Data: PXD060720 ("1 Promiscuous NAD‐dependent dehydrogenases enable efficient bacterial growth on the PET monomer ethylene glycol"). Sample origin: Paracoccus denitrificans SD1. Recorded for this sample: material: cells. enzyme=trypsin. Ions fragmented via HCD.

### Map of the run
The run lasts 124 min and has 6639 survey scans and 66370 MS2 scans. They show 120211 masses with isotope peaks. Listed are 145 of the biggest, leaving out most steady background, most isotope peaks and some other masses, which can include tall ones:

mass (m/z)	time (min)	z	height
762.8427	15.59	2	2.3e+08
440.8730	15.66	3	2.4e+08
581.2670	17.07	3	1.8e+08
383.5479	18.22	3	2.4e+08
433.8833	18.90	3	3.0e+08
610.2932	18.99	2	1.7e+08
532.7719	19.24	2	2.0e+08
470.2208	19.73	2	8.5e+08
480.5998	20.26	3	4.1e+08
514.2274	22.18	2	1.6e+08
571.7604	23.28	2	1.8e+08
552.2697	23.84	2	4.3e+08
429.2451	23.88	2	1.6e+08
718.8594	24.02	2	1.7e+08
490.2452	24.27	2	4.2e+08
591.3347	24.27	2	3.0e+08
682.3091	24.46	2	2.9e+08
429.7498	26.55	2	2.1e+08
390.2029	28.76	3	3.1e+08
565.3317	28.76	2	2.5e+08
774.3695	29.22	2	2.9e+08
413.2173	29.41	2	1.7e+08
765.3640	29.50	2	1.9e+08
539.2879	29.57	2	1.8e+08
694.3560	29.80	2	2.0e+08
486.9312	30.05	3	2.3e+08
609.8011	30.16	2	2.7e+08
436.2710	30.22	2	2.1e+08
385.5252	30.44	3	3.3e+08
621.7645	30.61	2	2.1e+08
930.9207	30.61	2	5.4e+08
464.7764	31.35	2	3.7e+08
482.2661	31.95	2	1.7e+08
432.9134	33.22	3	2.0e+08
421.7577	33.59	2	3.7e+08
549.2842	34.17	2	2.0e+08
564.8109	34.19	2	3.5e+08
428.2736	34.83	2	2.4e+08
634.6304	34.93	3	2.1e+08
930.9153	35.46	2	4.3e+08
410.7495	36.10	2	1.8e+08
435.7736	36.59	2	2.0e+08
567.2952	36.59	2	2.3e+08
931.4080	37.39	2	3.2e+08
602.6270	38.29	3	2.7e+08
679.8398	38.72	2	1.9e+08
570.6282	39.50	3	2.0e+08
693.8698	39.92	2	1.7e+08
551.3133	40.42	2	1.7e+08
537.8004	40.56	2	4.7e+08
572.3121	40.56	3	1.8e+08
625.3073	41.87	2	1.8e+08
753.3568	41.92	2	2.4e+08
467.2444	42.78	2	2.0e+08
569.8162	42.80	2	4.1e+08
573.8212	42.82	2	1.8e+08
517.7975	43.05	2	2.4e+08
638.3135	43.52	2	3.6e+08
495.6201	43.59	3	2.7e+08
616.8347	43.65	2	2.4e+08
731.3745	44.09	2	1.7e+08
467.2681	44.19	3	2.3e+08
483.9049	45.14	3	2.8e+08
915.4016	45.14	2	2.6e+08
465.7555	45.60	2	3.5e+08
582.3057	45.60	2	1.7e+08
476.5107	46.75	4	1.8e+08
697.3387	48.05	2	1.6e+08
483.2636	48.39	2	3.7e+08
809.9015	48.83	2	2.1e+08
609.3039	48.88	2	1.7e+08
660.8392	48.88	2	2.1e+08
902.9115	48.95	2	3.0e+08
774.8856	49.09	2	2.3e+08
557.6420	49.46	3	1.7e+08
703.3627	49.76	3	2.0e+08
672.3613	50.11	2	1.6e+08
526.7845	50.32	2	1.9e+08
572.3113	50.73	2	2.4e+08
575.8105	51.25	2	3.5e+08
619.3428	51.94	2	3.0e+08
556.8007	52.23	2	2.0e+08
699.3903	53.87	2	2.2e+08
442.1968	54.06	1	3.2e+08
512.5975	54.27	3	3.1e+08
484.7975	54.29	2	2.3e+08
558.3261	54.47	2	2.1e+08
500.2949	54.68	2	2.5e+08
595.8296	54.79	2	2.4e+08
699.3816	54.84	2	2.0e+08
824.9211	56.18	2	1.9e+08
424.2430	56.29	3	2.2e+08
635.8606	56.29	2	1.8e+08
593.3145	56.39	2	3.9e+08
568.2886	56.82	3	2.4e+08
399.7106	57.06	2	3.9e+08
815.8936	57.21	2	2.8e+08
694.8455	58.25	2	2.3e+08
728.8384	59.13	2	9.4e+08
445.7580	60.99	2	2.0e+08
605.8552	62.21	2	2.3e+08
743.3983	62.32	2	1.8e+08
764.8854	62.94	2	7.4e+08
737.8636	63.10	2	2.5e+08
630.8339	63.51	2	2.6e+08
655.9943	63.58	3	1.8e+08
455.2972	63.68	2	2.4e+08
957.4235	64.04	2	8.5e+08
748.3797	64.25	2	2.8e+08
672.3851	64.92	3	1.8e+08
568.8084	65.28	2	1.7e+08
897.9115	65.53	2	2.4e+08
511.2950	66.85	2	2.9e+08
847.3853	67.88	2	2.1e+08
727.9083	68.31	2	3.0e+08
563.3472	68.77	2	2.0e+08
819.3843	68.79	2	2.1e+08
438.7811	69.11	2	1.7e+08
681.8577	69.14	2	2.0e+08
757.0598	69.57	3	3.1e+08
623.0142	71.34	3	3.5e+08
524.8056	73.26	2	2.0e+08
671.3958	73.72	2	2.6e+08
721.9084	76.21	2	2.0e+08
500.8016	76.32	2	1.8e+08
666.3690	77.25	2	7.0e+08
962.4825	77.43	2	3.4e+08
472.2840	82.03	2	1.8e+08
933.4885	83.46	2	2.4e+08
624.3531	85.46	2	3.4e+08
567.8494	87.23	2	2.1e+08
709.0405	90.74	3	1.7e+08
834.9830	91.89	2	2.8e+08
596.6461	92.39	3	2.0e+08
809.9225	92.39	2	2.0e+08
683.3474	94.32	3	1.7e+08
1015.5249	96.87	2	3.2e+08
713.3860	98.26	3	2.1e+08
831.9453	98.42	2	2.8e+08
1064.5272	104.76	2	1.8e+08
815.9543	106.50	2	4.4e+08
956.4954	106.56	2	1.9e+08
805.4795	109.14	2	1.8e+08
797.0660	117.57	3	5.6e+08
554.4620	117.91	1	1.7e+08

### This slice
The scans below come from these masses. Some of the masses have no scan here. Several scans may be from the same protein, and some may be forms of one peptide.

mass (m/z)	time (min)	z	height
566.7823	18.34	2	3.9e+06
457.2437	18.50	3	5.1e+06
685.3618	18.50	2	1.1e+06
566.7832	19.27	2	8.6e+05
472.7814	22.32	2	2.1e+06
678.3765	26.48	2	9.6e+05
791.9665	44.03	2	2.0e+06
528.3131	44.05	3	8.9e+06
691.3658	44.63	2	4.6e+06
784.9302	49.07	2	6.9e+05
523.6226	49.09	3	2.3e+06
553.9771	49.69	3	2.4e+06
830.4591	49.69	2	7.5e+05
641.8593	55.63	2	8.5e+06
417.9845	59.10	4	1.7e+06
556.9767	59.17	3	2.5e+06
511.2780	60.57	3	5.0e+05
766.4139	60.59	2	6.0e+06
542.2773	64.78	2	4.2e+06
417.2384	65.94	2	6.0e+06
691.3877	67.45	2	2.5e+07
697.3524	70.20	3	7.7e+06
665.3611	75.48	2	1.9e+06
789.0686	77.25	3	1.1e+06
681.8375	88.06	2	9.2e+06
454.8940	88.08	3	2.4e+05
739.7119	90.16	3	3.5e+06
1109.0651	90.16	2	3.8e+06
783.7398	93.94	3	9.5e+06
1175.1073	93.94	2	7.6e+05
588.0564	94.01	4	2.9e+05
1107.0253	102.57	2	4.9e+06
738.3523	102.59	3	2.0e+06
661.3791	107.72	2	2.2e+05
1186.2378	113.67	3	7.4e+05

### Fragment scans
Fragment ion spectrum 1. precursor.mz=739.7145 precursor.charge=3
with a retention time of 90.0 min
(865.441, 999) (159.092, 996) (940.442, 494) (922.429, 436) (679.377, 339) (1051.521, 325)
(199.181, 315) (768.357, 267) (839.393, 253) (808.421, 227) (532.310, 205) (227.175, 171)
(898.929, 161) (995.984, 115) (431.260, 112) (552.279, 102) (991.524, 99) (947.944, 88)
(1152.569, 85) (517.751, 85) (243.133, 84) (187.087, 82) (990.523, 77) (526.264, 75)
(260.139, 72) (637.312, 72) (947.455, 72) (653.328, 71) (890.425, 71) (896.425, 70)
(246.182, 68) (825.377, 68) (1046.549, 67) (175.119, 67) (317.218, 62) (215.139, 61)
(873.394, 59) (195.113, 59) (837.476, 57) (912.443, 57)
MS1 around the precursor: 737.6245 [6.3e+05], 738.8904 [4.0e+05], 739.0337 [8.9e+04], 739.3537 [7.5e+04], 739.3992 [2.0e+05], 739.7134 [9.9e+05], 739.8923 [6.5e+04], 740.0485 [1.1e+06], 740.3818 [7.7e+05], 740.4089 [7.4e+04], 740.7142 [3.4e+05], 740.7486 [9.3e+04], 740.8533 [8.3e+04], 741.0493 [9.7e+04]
Peaks accounted for: 865.441 [y8], 159.092 [imm. W], 679.377 [y6], 1051.521 [y9], 199.181 [a2], 808.421 [y7], 532.310 [y5], 227.175 [b2], 898.929 [y16^2], 995.984 [y18^2], 431.260 [y4], 552.279 [internal-PPPPY], 1152.569 [y10], 517.751 [y9-NH3^2], 526.264 [y9^2], 947.455 [y17^2], 653.328 [internal-PPPPYT], 246.182 [y2], 317.218 [y3], 195.113 [internal-PP]
Top candidate: LLPPPPYTDATWGEFTNAVK (almost certain, 99%)

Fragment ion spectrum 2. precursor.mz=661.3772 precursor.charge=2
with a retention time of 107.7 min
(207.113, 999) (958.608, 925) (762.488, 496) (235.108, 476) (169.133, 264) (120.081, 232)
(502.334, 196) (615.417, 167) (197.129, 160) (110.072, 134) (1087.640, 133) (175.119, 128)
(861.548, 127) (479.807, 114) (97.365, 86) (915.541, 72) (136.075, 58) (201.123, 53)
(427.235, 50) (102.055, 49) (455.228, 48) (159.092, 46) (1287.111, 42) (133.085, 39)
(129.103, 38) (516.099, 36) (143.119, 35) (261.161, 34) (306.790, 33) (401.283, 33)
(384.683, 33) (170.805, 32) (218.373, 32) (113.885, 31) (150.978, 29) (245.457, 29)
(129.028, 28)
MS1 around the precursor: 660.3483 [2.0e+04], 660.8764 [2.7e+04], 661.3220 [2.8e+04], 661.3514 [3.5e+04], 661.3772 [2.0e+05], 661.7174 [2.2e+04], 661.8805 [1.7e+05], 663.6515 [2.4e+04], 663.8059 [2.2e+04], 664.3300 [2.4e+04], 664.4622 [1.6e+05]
Peaks accounted for: 207.113 [a2], 958.608 [y8], 762.488 [y6], 235.108 [b2], 169.133 [internal-PV-CO], 120.081 [imm. F], 502.334 [y4], 615.417 [y5], 197.129 [internal-PV], 1087.640 [y9], 175.119 [y1], 861.548 [y7], 479.807 [y8^2], 102.055 [imm. E], 261.161 [internal-FL], 401.283 [y3]
Top candidate: SFEPVFLTLLR (almost certain, 99%)

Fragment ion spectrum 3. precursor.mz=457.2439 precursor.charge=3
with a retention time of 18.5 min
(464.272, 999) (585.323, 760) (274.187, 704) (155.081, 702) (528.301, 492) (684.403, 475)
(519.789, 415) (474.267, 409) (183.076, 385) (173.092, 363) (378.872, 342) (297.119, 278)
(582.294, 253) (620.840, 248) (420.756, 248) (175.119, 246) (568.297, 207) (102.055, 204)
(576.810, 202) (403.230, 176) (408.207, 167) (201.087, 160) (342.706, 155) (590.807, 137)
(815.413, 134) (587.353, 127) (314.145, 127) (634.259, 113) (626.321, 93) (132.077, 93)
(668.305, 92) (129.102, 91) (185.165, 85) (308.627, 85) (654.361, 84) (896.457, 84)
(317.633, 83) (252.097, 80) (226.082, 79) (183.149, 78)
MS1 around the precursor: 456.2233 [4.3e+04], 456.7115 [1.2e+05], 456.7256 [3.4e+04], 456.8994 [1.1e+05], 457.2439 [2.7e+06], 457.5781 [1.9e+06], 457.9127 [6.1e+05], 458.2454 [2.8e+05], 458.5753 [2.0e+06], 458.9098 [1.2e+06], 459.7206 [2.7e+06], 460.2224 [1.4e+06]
Peaks accounted for: 464.272 [y8^2], 585.323 [y10^2], 274.187 [y2], 528.301 [y9^2], 684.403 [y6], 519.789 [y9-NH3^2], 474.267 [y4], 183.076 [b2-H2O], 173.092 [a2], 297.119 [b3-H2O], 620.840 [y11^2], 420.756 [y7^2], 175.119 [y1], 102.055 [a1], 576.810 [y10-NH3^2], 403.230 [y3], 201.087 [b2], 342.706 [y6^2], 587.353 [y5], 314.145 [internal-ANQ], 668.305 [b6-H2O], 896.457 [b8]
Top candidate: EANQSRPLAEVR (almost certain, 99%)

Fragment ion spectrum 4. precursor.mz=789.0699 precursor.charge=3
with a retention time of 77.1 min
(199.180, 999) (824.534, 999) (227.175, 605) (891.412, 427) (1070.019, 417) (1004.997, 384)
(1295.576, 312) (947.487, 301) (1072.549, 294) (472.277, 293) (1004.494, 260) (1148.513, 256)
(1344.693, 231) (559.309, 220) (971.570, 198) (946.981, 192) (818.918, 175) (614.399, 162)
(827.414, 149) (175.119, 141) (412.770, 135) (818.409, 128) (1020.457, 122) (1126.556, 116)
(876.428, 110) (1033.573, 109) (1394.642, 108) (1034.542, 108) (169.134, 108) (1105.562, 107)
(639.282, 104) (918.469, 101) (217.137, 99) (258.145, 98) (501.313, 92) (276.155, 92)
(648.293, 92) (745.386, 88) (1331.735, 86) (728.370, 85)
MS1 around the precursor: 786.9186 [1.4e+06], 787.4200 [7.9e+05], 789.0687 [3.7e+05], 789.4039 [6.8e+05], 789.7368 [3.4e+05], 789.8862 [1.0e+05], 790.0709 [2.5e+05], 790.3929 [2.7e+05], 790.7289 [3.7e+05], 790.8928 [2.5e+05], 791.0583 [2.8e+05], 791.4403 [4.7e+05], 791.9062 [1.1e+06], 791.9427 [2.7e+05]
Peaks accounted for: 824.534 [y7], 1295.576 [b13], 1148.513 [b12-H2O], 971.570 [y8], 614.399 [y5], 175.119 [y1], 412.770 [y7^2], 1394.642 [b14], 639.282 [b13-H2O^2], 501.313 [y4], 648.293 [b13^2]
Top candidate: ALTGQAHGPDMSEVM(ox)PLLQVVR (highly likely, 90%)
Likely co-fragmented peptide: LLMNGSLYQGSKPVMWSPVEK [z=3] - 227.175 [b2], 276.155 [y2], 472.277 [y4], 559.309 [y5], 745.386 [y6], 876.428 [y7], 1072.549 [y9], 1344.693 [y12]

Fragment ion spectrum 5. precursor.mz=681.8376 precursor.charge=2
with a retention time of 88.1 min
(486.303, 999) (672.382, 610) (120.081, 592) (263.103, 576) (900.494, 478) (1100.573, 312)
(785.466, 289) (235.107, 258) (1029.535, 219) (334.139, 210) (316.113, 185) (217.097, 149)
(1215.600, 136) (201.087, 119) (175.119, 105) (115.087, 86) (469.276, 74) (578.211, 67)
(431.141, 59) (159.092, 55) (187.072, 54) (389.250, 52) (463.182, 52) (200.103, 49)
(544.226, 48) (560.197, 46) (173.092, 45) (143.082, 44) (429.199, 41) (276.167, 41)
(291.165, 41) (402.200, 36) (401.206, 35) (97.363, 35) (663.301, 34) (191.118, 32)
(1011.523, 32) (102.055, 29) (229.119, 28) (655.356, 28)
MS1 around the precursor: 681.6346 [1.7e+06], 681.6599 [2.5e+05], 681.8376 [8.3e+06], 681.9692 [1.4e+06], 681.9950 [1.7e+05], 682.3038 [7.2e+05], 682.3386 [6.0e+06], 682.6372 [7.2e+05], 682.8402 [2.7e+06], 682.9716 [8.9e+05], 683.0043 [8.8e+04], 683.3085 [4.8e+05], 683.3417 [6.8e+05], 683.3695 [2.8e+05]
Peaks accounted for: 486.303 [y4], 672.382 [y5], 120.081 [imm. F], 263.103 [b2], 900.494 [y7], 1100.573 [y9], 785.466 [y6], 235.107 [a2], 1029.535 [y8], 334.139 [b3], 316.113 [internal-DAE], 1215.600 [y10], 201.087 [internal-AE], 175.119 [y1], 469.276 [y4-NH3], 578.211 [b5], 431.141 [internal-DAED], 159.092 [imm. W], 187.072 [internal-DA], 389.250 [y3], 463.182 [b4], 560.197 [b5-H2O], 173.092 [internal-AE-CO], 429.199 [internal-AEDL], 276.167 [y2], 1011.523 [y8-H2O], 102.055 [imm. E], 229.119 [internal-DL], 655.356 [y5-NH3]
Top candidate: FDAEDLWPLTR (almost certain, 99%)

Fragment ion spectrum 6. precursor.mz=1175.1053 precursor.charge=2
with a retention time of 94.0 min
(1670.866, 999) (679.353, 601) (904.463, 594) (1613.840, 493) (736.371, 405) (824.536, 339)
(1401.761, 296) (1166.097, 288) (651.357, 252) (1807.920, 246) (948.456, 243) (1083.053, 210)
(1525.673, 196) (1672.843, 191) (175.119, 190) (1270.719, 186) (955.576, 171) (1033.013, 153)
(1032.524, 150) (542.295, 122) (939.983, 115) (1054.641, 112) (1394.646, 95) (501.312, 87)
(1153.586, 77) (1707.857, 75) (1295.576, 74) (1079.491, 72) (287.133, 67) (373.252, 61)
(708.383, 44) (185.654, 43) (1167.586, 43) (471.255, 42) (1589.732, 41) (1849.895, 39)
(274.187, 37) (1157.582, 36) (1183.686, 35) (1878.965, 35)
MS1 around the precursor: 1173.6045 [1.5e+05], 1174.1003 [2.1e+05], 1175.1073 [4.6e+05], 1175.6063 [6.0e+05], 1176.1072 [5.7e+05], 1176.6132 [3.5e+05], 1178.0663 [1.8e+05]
Compared with scan 4, the neutral mass is about 15.99 Da lighter. The peaks in common include scan 4's b13, b14, y1, y4 and y7. Shifted by that mass: that scan's y8 to 955.576.
Peaks accounted for: 1670.866 [y15], 679.353 [b7], 904.463 [y16^2], 1613.840 [y14], 736.371 [b8], 824.536 [y7], 1401.761 [y12], 1166.097 [parent-H2O^2], 651.357 [a7], 1807.920 [y16], 948.456 [b10], 1083.053 [y20^2], 1525.673 [b15], 175.119 [y1], 1270.719 [y11], 955.576 [y8], 1032.524 [y19^2], 542.295 [b6], 939.983 [y17^2], 1054.641 [y9], 1394.646 [b14], 501.312 [y4], 1295.576 [b13], 1079.491 [b11], 287.133 [internal-TGQ], 373.252 [y3], 708.383 [a8], 471.255 [b5], 274.187 [y2], 1183.686 [y10], 1878.965 [y17]
Top candidate: ALTGQAHGPDMSEVMPLLQVVR (almost certain, 99%)

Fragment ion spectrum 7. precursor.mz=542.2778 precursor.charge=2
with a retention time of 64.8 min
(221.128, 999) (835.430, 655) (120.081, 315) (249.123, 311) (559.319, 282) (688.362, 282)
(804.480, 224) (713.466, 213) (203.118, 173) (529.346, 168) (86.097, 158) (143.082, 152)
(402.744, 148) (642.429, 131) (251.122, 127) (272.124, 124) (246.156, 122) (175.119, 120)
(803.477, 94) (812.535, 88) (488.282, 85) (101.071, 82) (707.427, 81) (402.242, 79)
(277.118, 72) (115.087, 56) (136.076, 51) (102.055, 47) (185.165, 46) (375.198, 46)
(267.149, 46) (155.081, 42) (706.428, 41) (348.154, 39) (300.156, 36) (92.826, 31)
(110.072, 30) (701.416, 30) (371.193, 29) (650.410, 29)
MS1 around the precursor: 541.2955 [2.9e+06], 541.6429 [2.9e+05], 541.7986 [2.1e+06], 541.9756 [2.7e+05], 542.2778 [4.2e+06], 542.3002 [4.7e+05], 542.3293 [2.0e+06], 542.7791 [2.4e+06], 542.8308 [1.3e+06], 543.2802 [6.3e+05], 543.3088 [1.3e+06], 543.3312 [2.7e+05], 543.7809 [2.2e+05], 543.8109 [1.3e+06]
Peaks accounted for: 221.128 [a2], 835.430 [y7], 120.081 [imm. F], 249.123 [b2], 559.319 [y5], 688.362 [y6], 86.097 [imm. L/I], 246.156 [y2], 175.119 [y1], 488.282 [y4], 277.118 [internal-FE], 102.055 [imm. E], 375.198 [y3], 348.154 [internal-FEA]
Top candidate: TFFEALEAR (almost certain, 99%)

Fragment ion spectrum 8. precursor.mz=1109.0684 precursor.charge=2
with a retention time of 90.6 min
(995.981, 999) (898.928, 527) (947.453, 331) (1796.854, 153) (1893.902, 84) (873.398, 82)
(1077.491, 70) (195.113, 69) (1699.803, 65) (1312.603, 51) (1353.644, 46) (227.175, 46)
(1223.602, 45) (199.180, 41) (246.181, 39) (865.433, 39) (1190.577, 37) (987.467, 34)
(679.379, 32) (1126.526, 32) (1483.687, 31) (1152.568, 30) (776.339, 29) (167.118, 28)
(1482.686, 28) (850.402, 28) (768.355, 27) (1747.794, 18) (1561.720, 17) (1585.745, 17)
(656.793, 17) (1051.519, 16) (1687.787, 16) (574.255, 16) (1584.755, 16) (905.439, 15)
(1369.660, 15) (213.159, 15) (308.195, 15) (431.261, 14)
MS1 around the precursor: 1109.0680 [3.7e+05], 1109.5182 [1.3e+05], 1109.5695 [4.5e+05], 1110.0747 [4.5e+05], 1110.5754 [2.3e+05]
The same neutral mass as scan 1, at another charge. The peaks in common include that scan's y4, y6, y8, y9, y10, y16^2, y17^2 and y18^2.
Peaks accounted for: 995.981 [y18^2], 898.928 [y16^2], 947.453 [y17^2], 1796.854 [y16], 1893.902 [y17], 195.113 [internal-PP], 1699.803 [y15], 227.175 [b2], 1223.602 [y11], 199.180 [a2], 246.181 [y2], 865.433 [y8], 987.467 [y18-NH3^2], 679.379 [y6], 1152.568 [y10], 167.118 [internal-PP-CO], 850.402 [y15^2], 1051.519 [y9], 574.255 [internal-PPYTD], 308.195 [internal-LPP], 431.261 [y4]
Top candidate: LLPPPPYTDATWGEFTNAVK (almost certain, 99%)

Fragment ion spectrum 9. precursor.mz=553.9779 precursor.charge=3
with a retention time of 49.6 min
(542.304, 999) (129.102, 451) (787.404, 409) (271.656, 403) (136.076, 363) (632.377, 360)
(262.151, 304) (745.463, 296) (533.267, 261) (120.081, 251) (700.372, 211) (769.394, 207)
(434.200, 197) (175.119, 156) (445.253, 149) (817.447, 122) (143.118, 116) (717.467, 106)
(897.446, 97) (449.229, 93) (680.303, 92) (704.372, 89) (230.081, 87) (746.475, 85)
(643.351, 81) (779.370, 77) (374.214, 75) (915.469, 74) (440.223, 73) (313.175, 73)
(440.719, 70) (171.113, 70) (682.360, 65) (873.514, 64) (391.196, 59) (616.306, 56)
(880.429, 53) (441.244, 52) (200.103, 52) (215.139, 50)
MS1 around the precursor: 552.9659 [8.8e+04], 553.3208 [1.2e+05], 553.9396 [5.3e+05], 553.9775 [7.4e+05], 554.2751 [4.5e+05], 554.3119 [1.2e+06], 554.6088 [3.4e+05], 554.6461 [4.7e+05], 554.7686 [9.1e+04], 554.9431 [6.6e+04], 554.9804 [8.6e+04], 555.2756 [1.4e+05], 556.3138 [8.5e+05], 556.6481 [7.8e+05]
Peaks accounted for: 542.304 [y5], 787.404 [y8], 271.656 [y5^2], 632.377 [b6], 745.463 [b7], 120.081 [imm. F], 700.372 [y7], 769.394 [y8-H2O], 175.119 [y1], 445.253 [y4], 143.118 [internal-GI-CO], 717.467 [a7], 897.446 [y9-H2O], 449.229 [y9-H2O^2], 643.351 [y6], 374.214 [y3], 915.469 [y9], 313.175 [y6-H2O^2], 171.113 [internal-GI], 682.360 [y7-H2O], 873.514 [b8], 391.196 [internal-SVFG], 200.103 [internal-AQ]
Top candidate: KLSVFGIQSGTPAQAR (almost certain, 99%)
Likely co-fragmented peptide: IKEEFGIYM(ox)VGDSR [z=3] - 262.151 [y2], 434.200 [y4], 533.267 [y5], 680.303 [y6], 817.447 [b7]

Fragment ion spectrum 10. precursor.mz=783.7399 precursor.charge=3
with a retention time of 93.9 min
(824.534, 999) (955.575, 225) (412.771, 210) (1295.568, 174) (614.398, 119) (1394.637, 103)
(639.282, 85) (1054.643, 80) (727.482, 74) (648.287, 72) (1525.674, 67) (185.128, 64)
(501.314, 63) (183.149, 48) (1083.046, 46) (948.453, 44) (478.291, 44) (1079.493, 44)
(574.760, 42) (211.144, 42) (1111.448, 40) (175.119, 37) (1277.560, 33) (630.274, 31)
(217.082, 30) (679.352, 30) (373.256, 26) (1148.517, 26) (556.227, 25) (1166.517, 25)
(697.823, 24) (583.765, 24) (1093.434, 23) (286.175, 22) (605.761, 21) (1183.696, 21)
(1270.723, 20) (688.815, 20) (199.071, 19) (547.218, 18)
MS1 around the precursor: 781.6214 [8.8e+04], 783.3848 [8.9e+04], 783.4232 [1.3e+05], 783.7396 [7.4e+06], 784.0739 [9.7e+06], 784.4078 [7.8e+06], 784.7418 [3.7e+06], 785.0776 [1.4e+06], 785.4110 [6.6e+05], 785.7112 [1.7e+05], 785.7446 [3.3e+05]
The same neutral mass as scan 6, at another charge and at about the same time. Shared peaks include scan 6's y3, y4, y7, y8, y9, y10, y11 and y20^2.
Peaks accounted for: 824.534 [y7], 955.575 [y8], 412.771 [y7^2], 1295.568 [b13], 614.398 [y5], 1394.637 [b14], 639.282 [b13-H2O^2], 1054.643 [y9], 727.482 [y6], 648.287 [b13^2], 1525.674 [b15], 185.128 [b2], 501.314 [y4], 183.149 [internal-PL-CO], 1083.046 [y20^2], 948.453 [b10], 478.291 [y8^2], 1079.493 [b11], 574.760 [b12-H2O^2], 211.144 [internal-PL], 175.119 [y1], 1277.560 [b13-H2O], 217.082 [internal-SE], 679.352 [b7], 373.256 [y3], 1148.517 [b12-H2O], 1166.517 [b12], 697.823 [b14^2], 583.765 [b12^2], 286.175 [b3], 1183.696 [y10], 1270.723 [y11], 688.815 [b14-H2O^2], 199.071 [internal-SE-H2O]
Top candidate: ALTGQAHGPDMSEVMPLLQVVR (almost certain, 99%)

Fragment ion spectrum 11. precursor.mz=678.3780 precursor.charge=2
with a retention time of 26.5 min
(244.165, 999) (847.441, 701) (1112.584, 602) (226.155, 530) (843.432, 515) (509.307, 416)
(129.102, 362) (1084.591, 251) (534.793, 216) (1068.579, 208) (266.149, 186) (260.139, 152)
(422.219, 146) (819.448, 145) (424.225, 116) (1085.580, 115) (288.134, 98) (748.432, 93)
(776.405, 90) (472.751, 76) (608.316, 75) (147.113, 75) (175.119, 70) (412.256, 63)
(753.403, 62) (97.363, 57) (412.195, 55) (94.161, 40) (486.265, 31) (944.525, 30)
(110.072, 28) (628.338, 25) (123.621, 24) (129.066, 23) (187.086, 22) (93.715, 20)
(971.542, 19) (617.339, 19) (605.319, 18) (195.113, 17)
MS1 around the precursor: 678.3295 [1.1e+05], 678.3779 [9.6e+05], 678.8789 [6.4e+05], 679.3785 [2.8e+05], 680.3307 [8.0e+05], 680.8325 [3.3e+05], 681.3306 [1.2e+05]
Peaks accounted for: 244.165 [y2], 847.441 [b9], 1112.584 [b12], 226.155 [y2-H2O], 509.307 [y5], 129.102 [y1-H2O], 1084.591 [a12], 266.149 [internal-APP], 819.448 [a9], 424.225 [b9^2], 748.432 [y8], 776.405 [b8], 472.751 [b10^2], 608.316 [b6], 147.113 [y1], 412.256 [y4], 412.195 [b4], 605.319 [b13^2], 195.113 [internal-PP]
Top candidate: (pyro)-QGSRPVPAAPPAPK (almost certain, 99%)

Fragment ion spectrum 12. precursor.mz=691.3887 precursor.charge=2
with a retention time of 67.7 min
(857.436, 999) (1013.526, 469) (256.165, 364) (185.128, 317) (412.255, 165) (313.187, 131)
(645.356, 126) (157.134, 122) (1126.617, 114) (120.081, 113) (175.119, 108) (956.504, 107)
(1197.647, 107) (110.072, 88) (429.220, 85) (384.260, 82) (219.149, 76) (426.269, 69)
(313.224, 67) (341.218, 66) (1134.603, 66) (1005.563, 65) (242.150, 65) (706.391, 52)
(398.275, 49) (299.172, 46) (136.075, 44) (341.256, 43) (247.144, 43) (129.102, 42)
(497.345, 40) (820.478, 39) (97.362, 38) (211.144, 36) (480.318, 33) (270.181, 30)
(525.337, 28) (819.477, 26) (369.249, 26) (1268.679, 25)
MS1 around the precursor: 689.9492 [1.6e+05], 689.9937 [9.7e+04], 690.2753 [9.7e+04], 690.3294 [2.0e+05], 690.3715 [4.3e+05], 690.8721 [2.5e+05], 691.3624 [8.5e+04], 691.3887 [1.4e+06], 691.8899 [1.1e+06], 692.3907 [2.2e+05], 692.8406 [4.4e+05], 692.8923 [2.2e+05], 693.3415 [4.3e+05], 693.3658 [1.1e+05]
Peaks accounted for: 857.436 [y7], 1013.526 [y9], 256.165 [b3], 185.128 [b2], 313.187 [internal-AALG], 645.356 [y5], 157.134 [a2], 1126.617 [y10], 175.119 [y1], 956.504 [y8], 1197.647 [y11], 429.220 [y7^2], 426.269 [b5], 341.218 [internal-ALGV], 242.150 [internal-ALG], 398.275 [a5], 341.256 [a4], 497.345 [a6], 270.181 [internal-LGV], 525.337 [b6], 369.249 [b4], 1268.679 [y12]
Top candidate: IAALGVPDELVER (almost certain, 99%)

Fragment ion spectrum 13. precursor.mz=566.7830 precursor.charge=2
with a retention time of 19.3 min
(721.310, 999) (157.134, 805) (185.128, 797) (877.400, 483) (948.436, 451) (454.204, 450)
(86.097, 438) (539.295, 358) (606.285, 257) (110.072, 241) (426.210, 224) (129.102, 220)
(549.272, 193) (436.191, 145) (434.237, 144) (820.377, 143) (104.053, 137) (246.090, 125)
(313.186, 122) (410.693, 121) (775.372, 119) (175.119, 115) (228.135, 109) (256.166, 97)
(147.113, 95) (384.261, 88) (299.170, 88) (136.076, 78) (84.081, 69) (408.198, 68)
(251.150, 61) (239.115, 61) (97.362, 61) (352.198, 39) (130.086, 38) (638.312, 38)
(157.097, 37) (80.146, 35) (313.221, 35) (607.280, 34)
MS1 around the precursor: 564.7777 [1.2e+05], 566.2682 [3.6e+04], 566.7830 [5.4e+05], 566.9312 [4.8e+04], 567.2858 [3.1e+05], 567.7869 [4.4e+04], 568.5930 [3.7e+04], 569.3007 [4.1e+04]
Peaks accounted for: 721.310 [y7], 157.134 [a2], 185.128 [b2], 877.400 [y9], 948.436 [y10], 86.097 [imm. L/I], 606.285 [y6], 129.102 [internal-GV-CO], 434.237 [y4], 820.377 [y8], 313.186 [b4], 410.693 [y8^2], 175.119 [y1], 228.135 [internal-AGV], 256.166 [b3], 157.097 [internal-GV]
Top candidate: ALAGVN(deam)GDTSAR (almost certain, 99%)

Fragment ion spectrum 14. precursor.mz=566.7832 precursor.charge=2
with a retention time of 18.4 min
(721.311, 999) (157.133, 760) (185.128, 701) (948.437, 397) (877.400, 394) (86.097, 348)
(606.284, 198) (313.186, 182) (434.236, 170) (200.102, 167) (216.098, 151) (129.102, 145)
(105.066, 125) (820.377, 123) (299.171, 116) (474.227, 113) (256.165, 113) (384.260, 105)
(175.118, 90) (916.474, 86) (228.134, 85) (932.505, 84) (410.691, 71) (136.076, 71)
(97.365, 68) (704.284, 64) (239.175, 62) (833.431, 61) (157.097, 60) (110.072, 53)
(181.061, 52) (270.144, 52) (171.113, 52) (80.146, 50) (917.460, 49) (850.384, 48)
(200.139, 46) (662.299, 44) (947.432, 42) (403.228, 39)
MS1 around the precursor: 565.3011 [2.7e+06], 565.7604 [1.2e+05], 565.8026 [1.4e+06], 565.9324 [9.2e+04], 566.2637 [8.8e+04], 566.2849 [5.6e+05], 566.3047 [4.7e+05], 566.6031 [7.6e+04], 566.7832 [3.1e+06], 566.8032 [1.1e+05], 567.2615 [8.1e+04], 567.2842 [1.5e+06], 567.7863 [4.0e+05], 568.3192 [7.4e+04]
The same precursor as scan 13. The peaks in common include that scan's y1, y4, y6, y7, y8, y8^2, y9 and y10.
Peaks accounted for: 721.311 [y7], 157.133 [a2], 185.128 [b2], 948.437 [y10], 877.400 [y9], 86.097 [imm. L/I], 606.284 [y6], 313.186 [b4], 434.236 [y4], 129.102 [internal-GV-CO], 820.377 [y8], 256.165 [b3], 175.118 [y1], 228.134 [internal-AGV], 410.691 [y8^2], 704.284 [y7-NH3], 157.097 [internal-GV]
Top candidate: ALAGVN(deam)GDTSAR (almost certain, 99%)

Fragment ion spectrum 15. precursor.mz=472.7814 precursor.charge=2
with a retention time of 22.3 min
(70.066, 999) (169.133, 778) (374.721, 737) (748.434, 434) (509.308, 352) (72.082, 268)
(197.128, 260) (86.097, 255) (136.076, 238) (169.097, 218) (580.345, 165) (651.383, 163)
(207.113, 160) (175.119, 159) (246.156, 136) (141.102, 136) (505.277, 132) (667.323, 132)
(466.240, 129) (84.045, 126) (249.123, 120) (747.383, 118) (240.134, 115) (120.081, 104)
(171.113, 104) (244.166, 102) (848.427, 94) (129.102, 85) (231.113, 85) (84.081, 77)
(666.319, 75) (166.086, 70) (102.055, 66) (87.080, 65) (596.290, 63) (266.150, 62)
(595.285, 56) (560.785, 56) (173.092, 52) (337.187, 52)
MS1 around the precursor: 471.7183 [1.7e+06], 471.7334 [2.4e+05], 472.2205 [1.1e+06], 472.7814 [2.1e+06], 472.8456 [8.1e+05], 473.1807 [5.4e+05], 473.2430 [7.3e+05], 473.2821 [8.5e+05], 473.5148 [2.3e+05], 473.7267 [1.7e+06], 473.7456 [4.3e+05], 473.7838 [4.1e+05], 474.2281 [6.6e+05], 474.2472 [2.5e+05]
Compared with scan 11, this peptide measures about 411.19 Da lighter. The peaks in common include that scan's y2, y5 and y8. Shifted by that mass: scan 11's b6 to 197.128 (b2 here).
Peaks accounted for: 70.066 [imm. P], 169.133 [a2], 374.721 [y8^2], 748.434 [y8], 509.308 [y5], 72.082 [imm. V], 197.128 [b2], 169.097 [internal-PA], 580.345 [y6], 651.383 [y7], 141.102 [internal-PA-CO], 505.277 [internal-PAAPPA], 240.134 [internal-PAA], 244.166 [y2], 129.102 [y1-H2O], 84.081 [imm. K-NH3], 266.150 [internal-APP], 337.187 [internal-PAAP]
Top candidate: PVPAAPPAPK (almost certain, 99%)

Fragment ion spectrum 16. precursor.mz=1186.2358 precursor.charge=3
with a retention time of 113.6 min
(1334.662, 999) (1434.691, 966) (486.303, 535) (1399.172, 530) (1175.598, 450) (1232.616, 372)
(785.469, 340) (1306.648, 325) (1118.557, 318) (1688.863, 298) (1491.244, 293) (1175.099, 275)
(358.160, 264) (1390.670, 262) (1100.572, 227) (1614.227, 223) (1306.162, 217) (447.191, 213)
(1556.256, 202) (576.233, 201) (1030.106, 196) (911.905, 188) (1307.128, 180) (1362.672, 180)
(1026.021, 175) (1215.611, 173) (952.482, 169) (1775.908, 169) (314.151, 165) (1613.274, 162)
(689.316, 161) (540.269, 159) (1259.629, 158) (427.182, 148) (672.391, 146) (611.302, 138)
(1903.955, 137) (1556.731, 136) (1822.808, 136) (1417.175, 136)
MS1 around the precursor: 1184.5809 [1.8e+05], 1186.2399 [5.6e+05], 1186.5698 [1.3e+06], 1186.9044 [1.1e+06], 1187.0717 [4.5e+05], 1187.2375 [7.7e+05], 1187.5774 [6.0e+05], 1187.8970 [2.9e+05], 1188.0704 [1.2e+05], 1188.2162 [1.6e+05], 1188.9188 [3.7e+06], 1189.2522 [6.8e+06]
Relative to scan 5, the neutral mass is about 2194.02 Da heavier. Recurring here: that scan's y4, y5, y6, y9 and y10.
Peaks accounted for: 1334.662 [y24^2], 1434.691 [y26^2], 486.303 [y4], 1399.172 [y25^2], 1175.598 [y21^2 M+1], 1232.616 [y22^2], 785.469 [y6], 1118.557 [y20^2], 1688.863 [y14], 1491.244 [y27^2], 1175.099 [y21^2], 358.160 [internal-LDE], 1390.670 [y25-NH3^2], 1100.572 [y9], 1306.162 [y23^2], 447.191 [b4], 576.233 [b5], 1362.672 [y11], 1026.021 [y18^2], 1215.611 [y10], 952.482 [y17^2], 1775.908 [y15], 314.151 [b3-H2O], 1613.274 [y29^2], 689.316 [b6], 672.391 [y5], 1903.955 [y17]
Top candidate: MSLDELAEGFDLGQFGASPTKFDAEDLWPLTR (almost certain, 99%)

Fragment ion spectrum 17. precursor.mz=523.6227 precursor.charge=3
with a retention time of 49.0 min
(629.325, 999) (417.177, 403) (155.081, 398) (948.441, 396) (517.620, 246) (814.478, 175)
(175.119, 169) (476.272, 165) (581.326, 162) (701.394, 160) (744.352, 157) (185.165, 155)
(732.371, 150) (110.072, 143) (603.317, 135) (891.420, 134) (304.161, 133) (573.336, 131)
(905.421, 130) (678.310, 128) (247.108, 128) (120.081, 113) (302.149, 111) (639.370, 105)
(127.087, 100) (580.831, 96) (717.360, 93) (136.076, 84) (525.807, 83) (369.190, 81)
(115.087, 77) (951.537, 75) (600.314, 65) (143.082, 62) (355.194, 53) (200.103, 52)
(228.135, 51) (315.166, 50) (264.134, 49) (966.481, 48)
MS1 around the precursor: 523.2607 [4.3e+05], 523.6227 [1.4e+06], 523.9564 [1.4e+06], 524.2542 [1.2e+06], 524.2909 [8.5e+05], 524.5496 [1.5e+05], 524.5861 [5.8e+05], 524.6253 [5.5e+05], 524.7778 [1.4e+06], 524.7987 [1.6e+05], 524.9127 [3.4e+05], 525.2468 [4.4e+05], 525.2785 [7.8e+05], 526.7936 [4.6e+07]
Peaks accounted for: 517.620 [parent-H2O^3], 814.478 [y7], 175.119 [y1], 476.272 [y8^2], 581.326 [y10-NH3^2], 701.394 [y6], 110.072 [imm. H], 573.336 [y5], 639.370 [y11^2], 580.831 [y10-H2O^2], 136.076 [imm. Y], 525.807 [y9^2], 369.190 [b6-H2O^2], 951.537 [y8], 600.314 [b5-H2O], 264.134 [a2]
Top candidate: QYVQVHLQGEVLR (almost certain, 99%)

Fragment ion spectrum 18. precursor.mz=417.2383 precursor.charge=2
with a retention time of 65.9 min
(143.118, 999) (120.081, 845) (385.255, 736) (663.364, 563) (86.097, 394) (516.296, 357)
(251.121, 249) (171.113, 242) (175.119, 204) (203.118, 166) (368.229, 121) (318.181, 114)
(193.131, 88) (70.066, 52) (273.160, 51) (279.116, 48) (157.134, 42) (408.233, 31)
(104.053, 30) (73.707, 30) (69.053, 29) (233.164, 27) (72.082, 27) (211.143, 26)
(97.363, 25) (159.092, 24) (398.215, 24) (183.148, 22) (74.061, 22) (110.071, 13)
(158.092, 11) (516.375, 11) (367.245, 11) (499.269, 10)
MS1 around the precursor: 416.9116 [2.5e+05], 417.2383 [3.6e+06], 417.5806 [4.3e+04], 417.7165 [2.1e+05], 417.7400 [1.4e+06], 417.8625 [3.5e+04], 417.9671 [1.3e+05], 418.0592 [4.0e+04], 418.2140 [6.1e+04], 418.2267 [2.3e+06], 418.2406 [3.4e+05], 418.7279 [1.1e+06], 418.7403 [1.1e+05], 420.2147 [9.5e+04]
Peaks accounted for: 143.118 [a2], 120.081 [imm. F], 385.255 [y3], 663.364 [y5], 86.097 [imm. L/I], 516.296 [y4], 251.121 [internal-FM-CO], 171.113 [b2], 175.119 [y1], 368.229 [y3-NH3], 318.181 [b3], 70.066 [imm. P], 279.116 [internal-FM], 408.233 [parent-H2O^2], 104.053 [imm. M], 211.143 [internal-PL], 183.148 [internal-PL-CO], 158.092 [y1-NH3], 367.245 [y3-H2O], 499.269 [y4-NH3]
Top candidate: GLFMPLR (almost certain, 99%)

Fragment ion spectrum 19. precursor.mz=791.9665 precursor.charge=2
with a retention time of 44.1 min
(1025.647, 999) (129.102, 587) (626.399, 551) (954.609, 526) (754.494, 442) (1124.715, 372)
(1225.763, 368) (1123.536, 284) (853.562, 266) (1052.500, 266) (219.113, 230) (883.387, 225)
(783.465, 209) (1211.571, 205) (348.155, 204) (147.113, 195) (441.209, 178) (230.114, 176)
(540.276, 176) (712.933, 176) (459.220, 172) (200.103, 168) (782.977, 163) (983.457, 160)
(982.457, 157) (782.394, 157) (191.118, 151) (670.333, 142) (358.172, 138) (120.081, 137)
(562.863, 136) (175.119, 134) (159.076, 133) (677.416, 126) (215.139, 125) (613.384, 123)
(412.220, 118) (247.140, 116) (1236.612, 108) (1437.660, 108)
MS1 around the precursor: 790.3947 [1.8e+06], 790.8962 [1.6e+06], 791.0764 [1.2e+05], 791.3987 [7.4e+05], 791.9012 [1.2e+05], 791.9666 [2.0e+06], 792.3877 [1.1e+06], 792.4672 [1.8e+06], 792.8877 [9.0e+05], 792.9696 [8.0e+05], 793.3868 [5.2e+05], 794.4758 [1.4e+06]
Peaks accounted for: 1025.647 [y9], 626.399 [y5], 954.609 [y8], 754.494 [y6], 1124.715 [y10], 1225.763 [y11], 853.562 [y7], 441.209 [b5-H2O], 230.114 [b3], 540.276 [b6-H2O], 712.933 [y13^2], 459.220 [b5], 200.103 [internal-AQ], 358.172 [b4], 562.863 [y10^2], 175.119 [y1], 159.076 [b2], 677.416 [y12^2], 613.384 [y11^2]
Top candidate: SAAQTVATVKPLQIR (almost certain, 99%)

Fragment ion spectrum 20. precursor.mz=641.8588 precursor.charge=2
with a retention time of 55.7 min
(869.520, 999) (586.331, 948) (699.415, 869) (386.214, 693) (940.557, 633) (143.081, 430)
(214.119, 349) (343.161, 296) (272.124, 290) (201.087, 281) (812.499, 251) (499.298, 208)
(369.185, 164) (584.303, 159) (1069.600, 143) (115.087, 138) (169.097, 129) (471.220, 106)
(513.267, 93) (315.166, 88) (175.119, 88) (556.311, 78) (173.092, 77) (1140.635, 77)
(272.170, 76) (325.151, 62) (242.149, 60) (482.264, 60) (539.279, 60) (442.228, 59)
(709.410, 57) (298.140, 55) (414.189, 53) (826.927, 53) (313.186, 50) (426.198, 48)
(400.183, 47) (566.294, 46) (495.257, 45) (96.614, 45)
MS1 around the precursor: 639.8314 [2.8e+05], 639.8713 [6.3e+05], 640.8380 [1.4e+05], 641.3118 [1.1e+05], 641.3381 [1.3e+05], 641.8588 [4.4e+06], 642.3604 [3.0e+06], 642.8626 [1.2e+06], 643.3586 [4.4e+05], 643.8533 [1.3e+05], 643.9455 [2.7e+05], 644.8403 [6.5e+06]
Peaks accounted for: 869.520 [y9], 586.331 [y6], 699.415 [y7], 386.214 [y4], 940.557 [y10], 143.081 [b2], 214.119 [b3], 343.161 [b4], 272.124 [internal-AAE], 201.087 [internal-AE], 812.499 [y8], 499.298 [y5], 369.185 [y4-NH3], 584.303 [b7], 1069.600 [y11], 115.087 [a2], 471.220 [b6], 315.166 [a4], 175.119 [y1], 556.311 [a7], 173.092 [internal-AE-CO], 1140.635 [y12], 325.151 [b4-H2O], 242.149 [internal-AGL], 566.294 [b7-H2O]
Top candidate: AAAEAGLISLPGGR (almost certain, 99%)

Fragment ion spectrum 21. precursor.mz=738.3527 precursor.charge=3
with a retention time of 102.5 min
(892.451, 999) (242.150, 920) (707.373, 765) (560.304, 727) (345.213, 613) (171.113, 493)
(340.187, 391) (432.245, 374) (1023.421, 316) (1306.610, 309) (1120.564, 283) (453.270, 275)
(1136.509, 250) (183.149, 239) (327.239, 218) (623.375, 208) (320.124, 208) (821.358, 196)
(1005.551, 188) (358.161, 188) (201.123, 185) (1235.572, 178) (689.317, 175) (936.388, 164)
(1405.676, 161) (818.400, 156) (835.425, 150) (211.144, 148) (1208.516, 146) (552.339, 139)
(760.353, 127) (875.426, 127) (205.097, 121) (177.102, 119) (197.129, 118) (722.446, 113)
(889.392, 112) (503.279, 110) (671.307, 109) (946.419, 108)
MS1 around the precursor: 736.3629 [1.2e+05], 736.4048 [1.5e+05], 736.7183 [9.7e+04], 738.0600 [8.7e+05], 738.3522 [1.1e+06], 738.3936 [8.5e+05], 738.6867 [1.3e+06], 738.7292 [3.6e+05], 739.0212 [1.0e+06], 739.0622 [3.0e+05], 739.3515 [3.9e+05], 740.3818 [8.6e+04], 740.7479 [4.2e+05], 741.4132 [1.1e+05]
Compared with scan 16, the neutral mass is about 1343.65 Da lighter. Recurring here: scan 16's b6. Moved by the same mass: scan 16's y14 to 345.213 (y3 here), y17 to 560.304 (y6 here).
Peaks accounted for: 892.451 [y9], 707.373 [y7], 560.304 [y6], 345.213 [y3], 171.113 [internal-LG], 432.245 [y4], 1120.564 [y11], 320.124 [internal-GFD], 358.161 [internal-LDE], 201.123 [internal-SL], 689.317 [b6], 818.400 [y8-NH3], 835.425 [y8], 1208.516 [b11], 760.353 [b7], 875.426 [y9-NH3], 205.097 [internal-GF], 177.102 [internal-GF-CO], 889.392 [b8], 503.279 [y5], 671.307 [b6-H2O], 946.419 [b9]
Top candidate: MSLDELAEGFDLGQFGASPTK (almost certain, 99%)

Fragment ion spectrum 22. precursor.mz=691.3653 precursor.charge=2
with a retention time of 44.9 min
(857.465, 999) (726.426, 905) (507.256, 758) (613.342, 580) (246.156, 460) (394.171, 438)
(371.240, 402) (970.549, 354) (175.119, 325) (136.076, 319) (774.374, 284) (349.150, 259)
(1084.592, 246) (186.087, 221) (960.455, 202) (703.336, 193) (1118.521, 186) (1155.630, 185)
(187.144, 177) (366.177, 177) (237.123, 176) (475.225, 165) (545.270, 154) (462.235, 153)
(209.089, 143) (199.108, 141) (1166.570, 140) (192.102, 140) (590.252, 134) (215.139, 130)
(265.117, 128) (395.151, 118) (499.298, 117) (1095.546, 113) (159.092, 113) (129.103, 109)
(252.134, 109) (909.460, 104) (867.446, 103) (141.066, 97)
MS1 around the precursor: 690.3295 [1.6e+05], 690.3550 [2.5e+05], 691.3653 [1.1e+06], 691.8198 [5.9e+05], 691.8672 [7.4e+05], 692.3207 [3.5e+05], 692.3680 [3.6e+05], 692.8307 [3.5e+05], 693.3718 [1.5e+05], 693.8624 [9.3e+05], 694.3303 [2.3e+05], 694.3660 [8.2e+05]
Peaks accounted for: 857.465 [y7], 726.426 [y6], 507.256 [b5-H2O], 613.342 [y5], 394.171 [b4-H2O], 371.240 [y3], 970.549 [y8], 175.119 [y1], 1084.592 [y9], 186.087 [internal-AN], 1155.630 [y10], 209.089 [b2-H2O], 199.108 [a2], 395.151 [b4-NH3], 499.298 [y4]
Top candidate: EPANLMINQPVR (almost certain, 99%)

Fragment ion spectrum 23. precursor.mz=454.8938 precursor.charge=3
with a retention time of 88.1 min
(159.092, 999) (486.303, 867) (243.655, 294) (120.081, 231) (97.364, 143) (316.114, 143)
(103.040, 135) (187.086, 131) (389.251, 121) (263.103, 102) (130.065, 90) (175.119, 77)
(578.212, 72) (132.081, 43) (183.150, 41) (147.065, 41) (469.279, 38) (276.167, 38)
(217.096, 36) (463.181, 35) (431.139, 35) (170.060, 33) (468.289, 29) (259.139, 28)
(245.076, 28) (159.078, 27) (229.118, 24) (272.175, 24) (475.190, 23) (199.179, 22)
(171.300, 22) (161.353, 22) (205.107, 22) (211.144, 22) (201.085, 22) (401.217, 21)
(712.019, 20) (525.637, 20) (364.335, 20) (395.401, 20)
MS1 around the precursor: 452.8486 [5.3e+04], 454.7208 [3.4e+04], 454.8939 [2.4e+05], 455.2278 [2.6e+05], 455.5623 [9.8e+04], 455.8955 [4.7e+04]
The same neutral mass as scan 5, at another charge and at about the same time. Shared peaks include scan 5's b2, b4, b5, y1, y2, y3 and y4.
Peaks accounted for: 159.092 [imm. W], 486.303 [y4], 243.655 [y4^2], 120.081 [imm. F], 316.114 [internal-DAE], 389.251 [y3], 263.103 [b2], 175.119 [y1], 578.212 [b5], 183.150 [internal-PL-CO], 469.279 [y4-NH3], 276.167 [y2], 463.181 [b4], 431.139 [internal-DAED], 468.289 [y4-H2O], 259.139 [y2-NH3], 245.076 [internal-ED], 229.118 [internal-DL], 211.144 [internal-PL], 201.085 [internal-AE]
Top candidate: FDAEDLWPLTR (almost certain, 99%)

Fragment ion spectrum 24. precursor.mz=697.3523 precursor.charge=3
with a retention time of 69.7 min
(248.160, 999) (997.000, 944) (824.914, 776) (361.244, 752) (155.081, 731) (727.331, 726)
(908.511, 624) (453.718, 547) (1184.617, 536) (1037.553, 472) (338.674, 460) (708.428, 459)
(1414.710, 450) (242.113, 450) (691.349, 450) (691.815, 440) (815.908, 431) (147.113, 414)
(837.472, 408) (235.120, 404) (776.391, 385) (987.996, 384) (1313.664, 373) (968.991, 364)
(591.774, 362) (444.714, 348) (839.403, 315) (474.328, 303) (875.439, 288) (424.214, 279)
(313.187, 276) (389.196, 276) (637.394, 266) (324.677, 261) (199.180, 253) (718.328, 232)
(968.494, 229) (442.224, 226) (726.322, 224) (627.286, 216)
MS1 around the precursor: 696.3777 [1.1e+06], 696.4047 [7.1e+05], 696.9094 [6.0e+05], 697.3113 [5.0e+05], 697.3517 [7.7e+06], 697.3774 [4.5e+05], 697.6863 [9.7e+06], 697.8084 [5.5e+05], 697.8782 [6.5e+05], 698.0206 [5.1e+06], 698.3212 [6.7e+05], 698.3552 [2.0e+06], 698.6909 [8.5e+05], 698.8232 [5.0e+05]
Peaks accounted for: nothing assigned
Top candidate: not identified

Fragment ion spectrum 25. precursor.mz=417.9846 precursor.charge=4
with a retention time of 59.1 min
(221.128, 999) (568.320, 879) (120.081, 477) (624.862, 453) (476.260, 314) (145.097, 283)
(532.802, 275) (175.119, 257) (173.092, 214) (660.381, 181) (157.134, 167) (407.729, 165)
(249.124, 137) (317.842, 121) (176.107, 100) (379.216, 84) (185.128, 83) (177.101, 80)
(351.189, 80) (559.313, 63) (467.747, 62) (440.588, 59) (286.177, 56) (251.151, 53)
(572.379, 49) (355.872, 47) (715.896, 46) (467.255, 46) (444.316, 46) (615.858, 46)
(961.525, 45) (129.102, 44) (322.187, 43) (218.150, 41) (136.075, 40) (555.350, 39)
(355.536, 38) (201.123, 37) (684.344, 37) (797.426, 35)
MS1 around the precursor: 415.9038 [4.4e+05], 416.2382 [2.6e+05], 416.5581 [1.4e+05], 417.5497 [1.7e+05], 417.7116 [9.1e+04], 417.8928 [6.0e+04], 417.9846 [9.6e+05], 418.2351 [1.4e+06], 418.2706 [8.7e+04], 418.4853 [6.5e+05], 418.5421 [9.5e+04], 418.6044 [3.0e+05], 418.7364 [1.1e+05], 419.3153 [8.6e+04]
Peaks accounted for: 221.128 [a2], 568.320 [y10^2], 120.081 [imm. F], 624.862 [y11^2], 476.260 [y8^2], 145.097 [internal-TA-CO], 532.802 [y9^2], 175.119 [y1], 173.092 [internal-TA], 660.381 [y12^2], 157.134 [internal-AI-CO], 407.729 [y7^2], 249.124 [b2], 317.842 [y8^3], 379.216 [y10^3], 185.128 [internal-AI], 351.189 [y6^2], 559.313 [y10-H2O^2], 467.747 [y8-NH3^2], 440.588 [y12^3], 286.177 [internal-TAI], 251.151 [internal-LH], 355.872 [y9^3 M+1], 467.255 [y8-H2O^2], 615.858 [y11-H2O^2], 322.187 [internal-ALH], 355.536 [y9^3], 684.344 [y6-NH3], 797.426 [y7-NH3]
Top candidate: TFTAIALHLTGRPDR (almost certain, 99%)

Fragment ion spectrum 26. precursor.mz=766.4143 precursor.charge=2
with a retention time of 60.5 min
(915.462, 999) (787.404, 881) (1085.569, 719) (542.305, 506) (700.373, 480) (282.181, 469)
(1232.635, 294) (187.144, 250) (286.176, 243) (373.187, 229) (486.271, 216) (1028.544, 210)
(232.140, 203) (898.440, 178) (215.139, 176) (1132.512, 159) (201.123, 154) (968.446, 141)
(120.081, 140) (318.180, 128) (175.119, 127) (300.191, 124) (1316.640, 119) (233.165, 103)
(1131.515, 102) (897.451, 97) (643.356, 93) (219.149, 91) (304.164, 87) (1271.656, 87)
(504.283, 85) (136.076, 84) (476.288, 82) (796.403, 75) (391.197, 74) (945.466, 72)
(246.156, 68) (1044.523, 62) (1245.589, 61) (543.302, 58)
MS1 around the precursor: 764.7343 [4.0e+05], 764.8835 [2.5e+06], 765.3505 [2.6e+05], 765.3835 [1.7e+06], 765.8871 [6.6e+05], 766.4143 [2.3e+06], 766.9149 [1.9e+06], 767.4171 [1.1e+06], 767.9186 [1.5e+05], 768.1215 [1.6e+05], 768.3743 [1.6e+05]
Compared with scan 9, the neutral mass is about 128.10 Da lighter. Recurring here: that scan's y1, y5, y6, y7, y8 and y9. Shifted by that mass: scan 9's b6 to 504.283 (b5 here).
Peaks accounted for: 915.462 [y9], 787.404 [y8], 1085.569 [y11], 542.305 [y5], 700.373 [y7], 282.181 [b3-H2O], 1232.635 [y12], 486.271 [b5-H2O], 1028.544 [y10], 898.440 [y9-NH3], 201.123 [b2], 120.081 [imm. F], 318.180 [internal-FGI], 175.119 [y1], 300.191 [b3], 897.451 [y9-H2O], 643.356 [y6], 304.164 [internal-VFG], 504.283 [b5], 476.288 [a5], 391.197 [internal-SVFG], 246.156 [y2]
Top candidate: LSVFGIQSGTPAQAR (almost certain, 99%)

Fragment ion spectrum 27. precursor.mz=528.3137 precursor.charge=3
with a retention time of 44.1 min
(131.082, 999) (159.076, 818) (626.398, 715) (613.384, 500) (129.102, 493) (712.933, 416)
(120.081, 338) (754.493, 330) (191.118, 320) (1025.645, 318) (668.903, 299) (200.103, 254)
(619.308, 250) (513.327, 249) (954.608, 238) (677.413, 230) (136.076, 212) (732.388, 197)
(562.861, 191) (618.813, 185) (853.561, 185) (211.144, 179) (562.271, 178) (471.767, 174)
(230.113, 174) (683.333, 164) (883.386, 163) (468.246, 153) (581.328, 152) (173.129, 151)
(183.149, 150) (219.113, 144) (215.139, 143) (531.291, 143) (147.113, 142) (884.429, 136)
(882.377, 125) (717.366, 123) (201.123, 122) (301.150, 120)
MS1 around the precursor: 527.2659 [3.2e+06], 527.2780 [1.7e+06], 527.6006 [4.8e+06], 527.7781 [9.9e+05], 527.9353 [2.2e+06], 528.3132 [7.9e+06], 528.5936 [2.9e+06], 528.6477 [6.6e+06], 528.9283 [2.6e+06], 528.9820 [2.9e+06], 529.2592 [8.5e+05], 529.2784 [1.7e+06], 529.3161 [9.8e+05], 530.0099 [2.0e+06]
Same neutral mass as scan 19, at another charge and at about the same time. The peaks in common include scan 19's y6, y7, y8, y9, y10^2, y11^2, y12^2 and y13^2.
Peaks accounted for: 131.082 [a2], 159.076 [b2], 626.398 [y5], 613.384 [y11^2], 712.933 [y13^2], 754.493 [y6], 1025.645 [y9], 668.903 [y12-NH3^2], 200.103 [internal-AQ], 513.327 [y9^2], 954.608 [y8], 677.413 [y12^2], 562.861 [y10^2], 853.561 [y7], 211.144 [internal-PL], 230.113 [b3], 173.129 [internal-TV-CO], 183.149 [internal-PL-CO], 201.123 [internal-TV], 301.150 [internal-AQT]
Top candidate: SAAQTVATVKPLQIR (almost certain, 99%)

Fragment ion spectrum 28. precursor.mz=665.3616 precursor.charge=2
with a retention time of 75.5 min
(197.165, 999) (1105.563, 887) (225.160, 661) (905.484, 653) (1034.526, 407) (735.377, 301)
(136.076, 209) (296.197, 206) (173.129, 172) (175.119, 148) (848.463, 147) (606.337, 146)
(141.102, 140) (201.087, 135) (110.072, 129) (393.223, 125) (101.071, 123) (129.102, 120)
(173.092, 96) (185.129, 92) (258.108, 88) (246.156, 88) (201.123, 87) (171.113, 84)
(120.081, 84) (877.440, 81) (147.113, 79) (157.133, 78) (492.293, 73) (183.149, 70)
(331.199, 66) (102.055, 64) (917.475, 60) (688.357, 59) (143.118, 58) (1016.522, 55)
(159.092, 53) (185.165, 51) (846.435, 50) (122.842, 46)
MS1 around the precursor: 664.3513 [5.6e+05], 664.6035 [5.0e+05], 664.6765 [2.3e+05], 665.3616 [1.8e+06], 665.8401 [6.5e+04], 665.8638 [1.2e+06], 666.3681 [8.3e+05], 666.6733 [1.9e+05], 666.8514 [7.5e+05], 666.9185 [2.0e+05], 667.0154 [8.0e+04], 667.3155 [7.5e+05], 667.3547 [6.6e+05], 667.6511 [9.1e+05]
Peaks accounted for: nothing assigned
Top candidate: not identified

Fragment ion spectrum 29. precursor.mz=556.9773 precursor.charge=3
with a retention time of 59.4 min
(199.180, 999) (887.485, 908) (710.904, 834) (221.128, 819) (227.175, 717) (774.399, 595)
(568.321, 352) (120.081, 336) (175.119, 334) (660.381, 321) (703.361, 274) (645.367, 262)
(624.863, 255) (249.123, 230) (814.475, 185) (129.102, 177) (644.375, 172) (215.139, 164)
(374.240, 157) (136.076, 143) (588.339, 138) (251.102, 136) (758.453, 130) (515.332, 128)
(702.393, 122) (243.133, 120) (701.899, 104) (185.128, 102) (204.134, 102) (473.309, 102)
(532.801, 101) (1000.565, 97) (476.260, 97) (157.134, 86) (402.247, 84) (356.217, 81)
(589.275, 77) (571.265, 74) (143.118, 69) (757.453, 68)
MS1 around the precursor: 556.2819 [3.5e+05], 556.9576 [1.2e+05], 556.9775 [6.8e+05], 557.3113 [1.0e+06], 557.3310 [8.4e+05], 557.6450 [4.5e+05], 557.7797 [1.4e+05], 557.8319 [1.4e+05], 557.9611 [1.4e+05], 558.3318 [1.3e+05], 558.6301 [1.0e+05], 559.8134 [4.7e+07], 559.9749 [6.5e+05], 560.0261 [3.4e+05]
Same neutral mass as scan 25, in a different charge state and at about the same time. The peaks in common include scan 25's b2, y1, y8^2, y9^2, y10^2, y11^2 and y12^2.
Peaks accounted for: 710.904 [y13^2], 221.128 [a2], 568.321 [y10^2], 120.081 [imm. F], 175.119 [y1], 660.381 [y12^2], 624.863 [y11^2], 249.123 [b2], 702.393 [y13-NH3^2], 701.899 [y13-H2O^2], 532.801 [y9^2], 476.260 [y8^2]
Top candidate: TFTAIALHLTGRPDR (almost certain, 99%)
Likely co-fragmented peptide: LLIADDVGIGK [z=2] - 204.134 [y2], 227.175 [b2], 374.240 [y4], 473.309 [y5], 588.339 [y6], 703.361 [y7], 774.399 [y8], 887.485 [y9], 1000.565 [y10]

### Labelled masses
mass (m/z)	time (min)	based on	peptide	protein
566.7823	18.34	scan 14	ALAGVN(deam)GDTSAR	minC
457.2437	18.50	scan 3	EANQSRPLAEVR	gltX1
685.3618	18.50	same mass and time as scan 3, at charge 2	EANQSRPLAEVR	gltX1
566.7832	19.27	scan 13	ALAGVN(deam)GDTSAR	minC
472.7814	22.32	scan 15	PVPAAPPAPK	minC
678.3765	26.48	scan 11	(pyro)-QGSRPVPAAPPAPK	minC
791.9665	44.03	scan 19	SAAQTVATVKPLQIR	minC
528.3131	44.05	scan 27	SAAQTVATVKPLQIR	minC
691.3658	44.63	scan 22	EPANLMINQPVR	minC
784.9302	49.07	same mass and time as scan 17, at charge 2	QYVQVHLQGEVLR	minC
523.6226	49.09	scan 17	QYVQVHLQGEVLR	minC
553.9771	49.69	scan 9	KLSVFGIQSGTPAQAR	minC
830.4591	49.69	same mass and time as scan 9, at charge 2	KLSVFGIQSGTPAQAR	minC
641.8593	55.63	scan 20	AAAEAGLISLPGGR	minC
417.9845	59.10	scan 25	TFTAIALHLTGRPDR	minC
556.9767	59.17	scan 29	TFTAIALHLTGRPDR	minC
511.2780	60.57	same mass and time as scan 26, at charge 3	LSVFGIQSGTPAQAR	minC
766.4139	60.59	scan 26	LSVFGIQSGTPAQAR	minC
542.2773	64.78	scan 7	TFFEALEAR	minC
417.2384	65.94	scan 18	GLFMPLR	gltX1
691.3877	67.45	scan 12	IAALGVPDELVER	gltX1
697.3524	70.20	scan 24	not assigned	-
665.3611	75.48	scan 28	not assigned	-
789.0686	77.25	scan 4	ALTGQAHGPDMSEVM(ox)PLLQVVR	gltX1
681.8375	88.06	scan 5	FDAEDLWPLTR	gltX1
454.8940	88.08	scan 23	FDAEDLWPLTR	gltX1
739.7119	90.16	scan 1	LLPPPPYTDATWGEFTNAVK	gltX1
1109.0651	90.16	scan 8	LLPPPPYTDATWGEFTNAVK	gltX1
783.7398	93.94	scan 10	ALTGQAHGPDMSEVMPLLQVVR	gltX1
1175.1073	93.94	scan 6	ALTGQAHGPDMSEVMPLLQVVR	gltX1
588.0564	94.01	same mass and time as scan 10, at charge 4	ALTGQAHGPDMSEVMPLLQVVR	gltX1
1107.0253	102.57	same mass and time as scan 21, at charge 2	MSLDELAEGFDLGQFGASPTK	gltX1
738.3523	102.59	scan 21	MSLDELAEGFDLGQFGASPTK	gltX1
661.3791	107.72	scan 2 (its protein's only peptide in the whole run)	SFEPVFLTLLR	Amidase (A1BC70) (rests on one peptide)
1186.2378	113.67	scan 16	MSLDELAEGFDLGQFGASPTKFDAEDLWPLTR	gltX1

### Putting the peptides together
- Scans 1, 3, 4, 5, 6, 8, 10, 12, 16, 18, 21 and 23: 8 peptides of Glutamate--tRNA ligase 1 (gltX1, A1B0F1). These scans cover residues 279-322, 325-337, 381-400, 409-415 and 417-438 of its 441 residues.
- Scans 7, 9, 11, 13, 14, 15, 17, 19, 20, 22, 25, 26, 27 and 29: 11 peptides of Probable septum site-determining protein MinC (minC, A1BB80). These scans cover residues 6-20, 23-46, 86-115, 125-150, 190-201 and 231-243 of its 248 residues.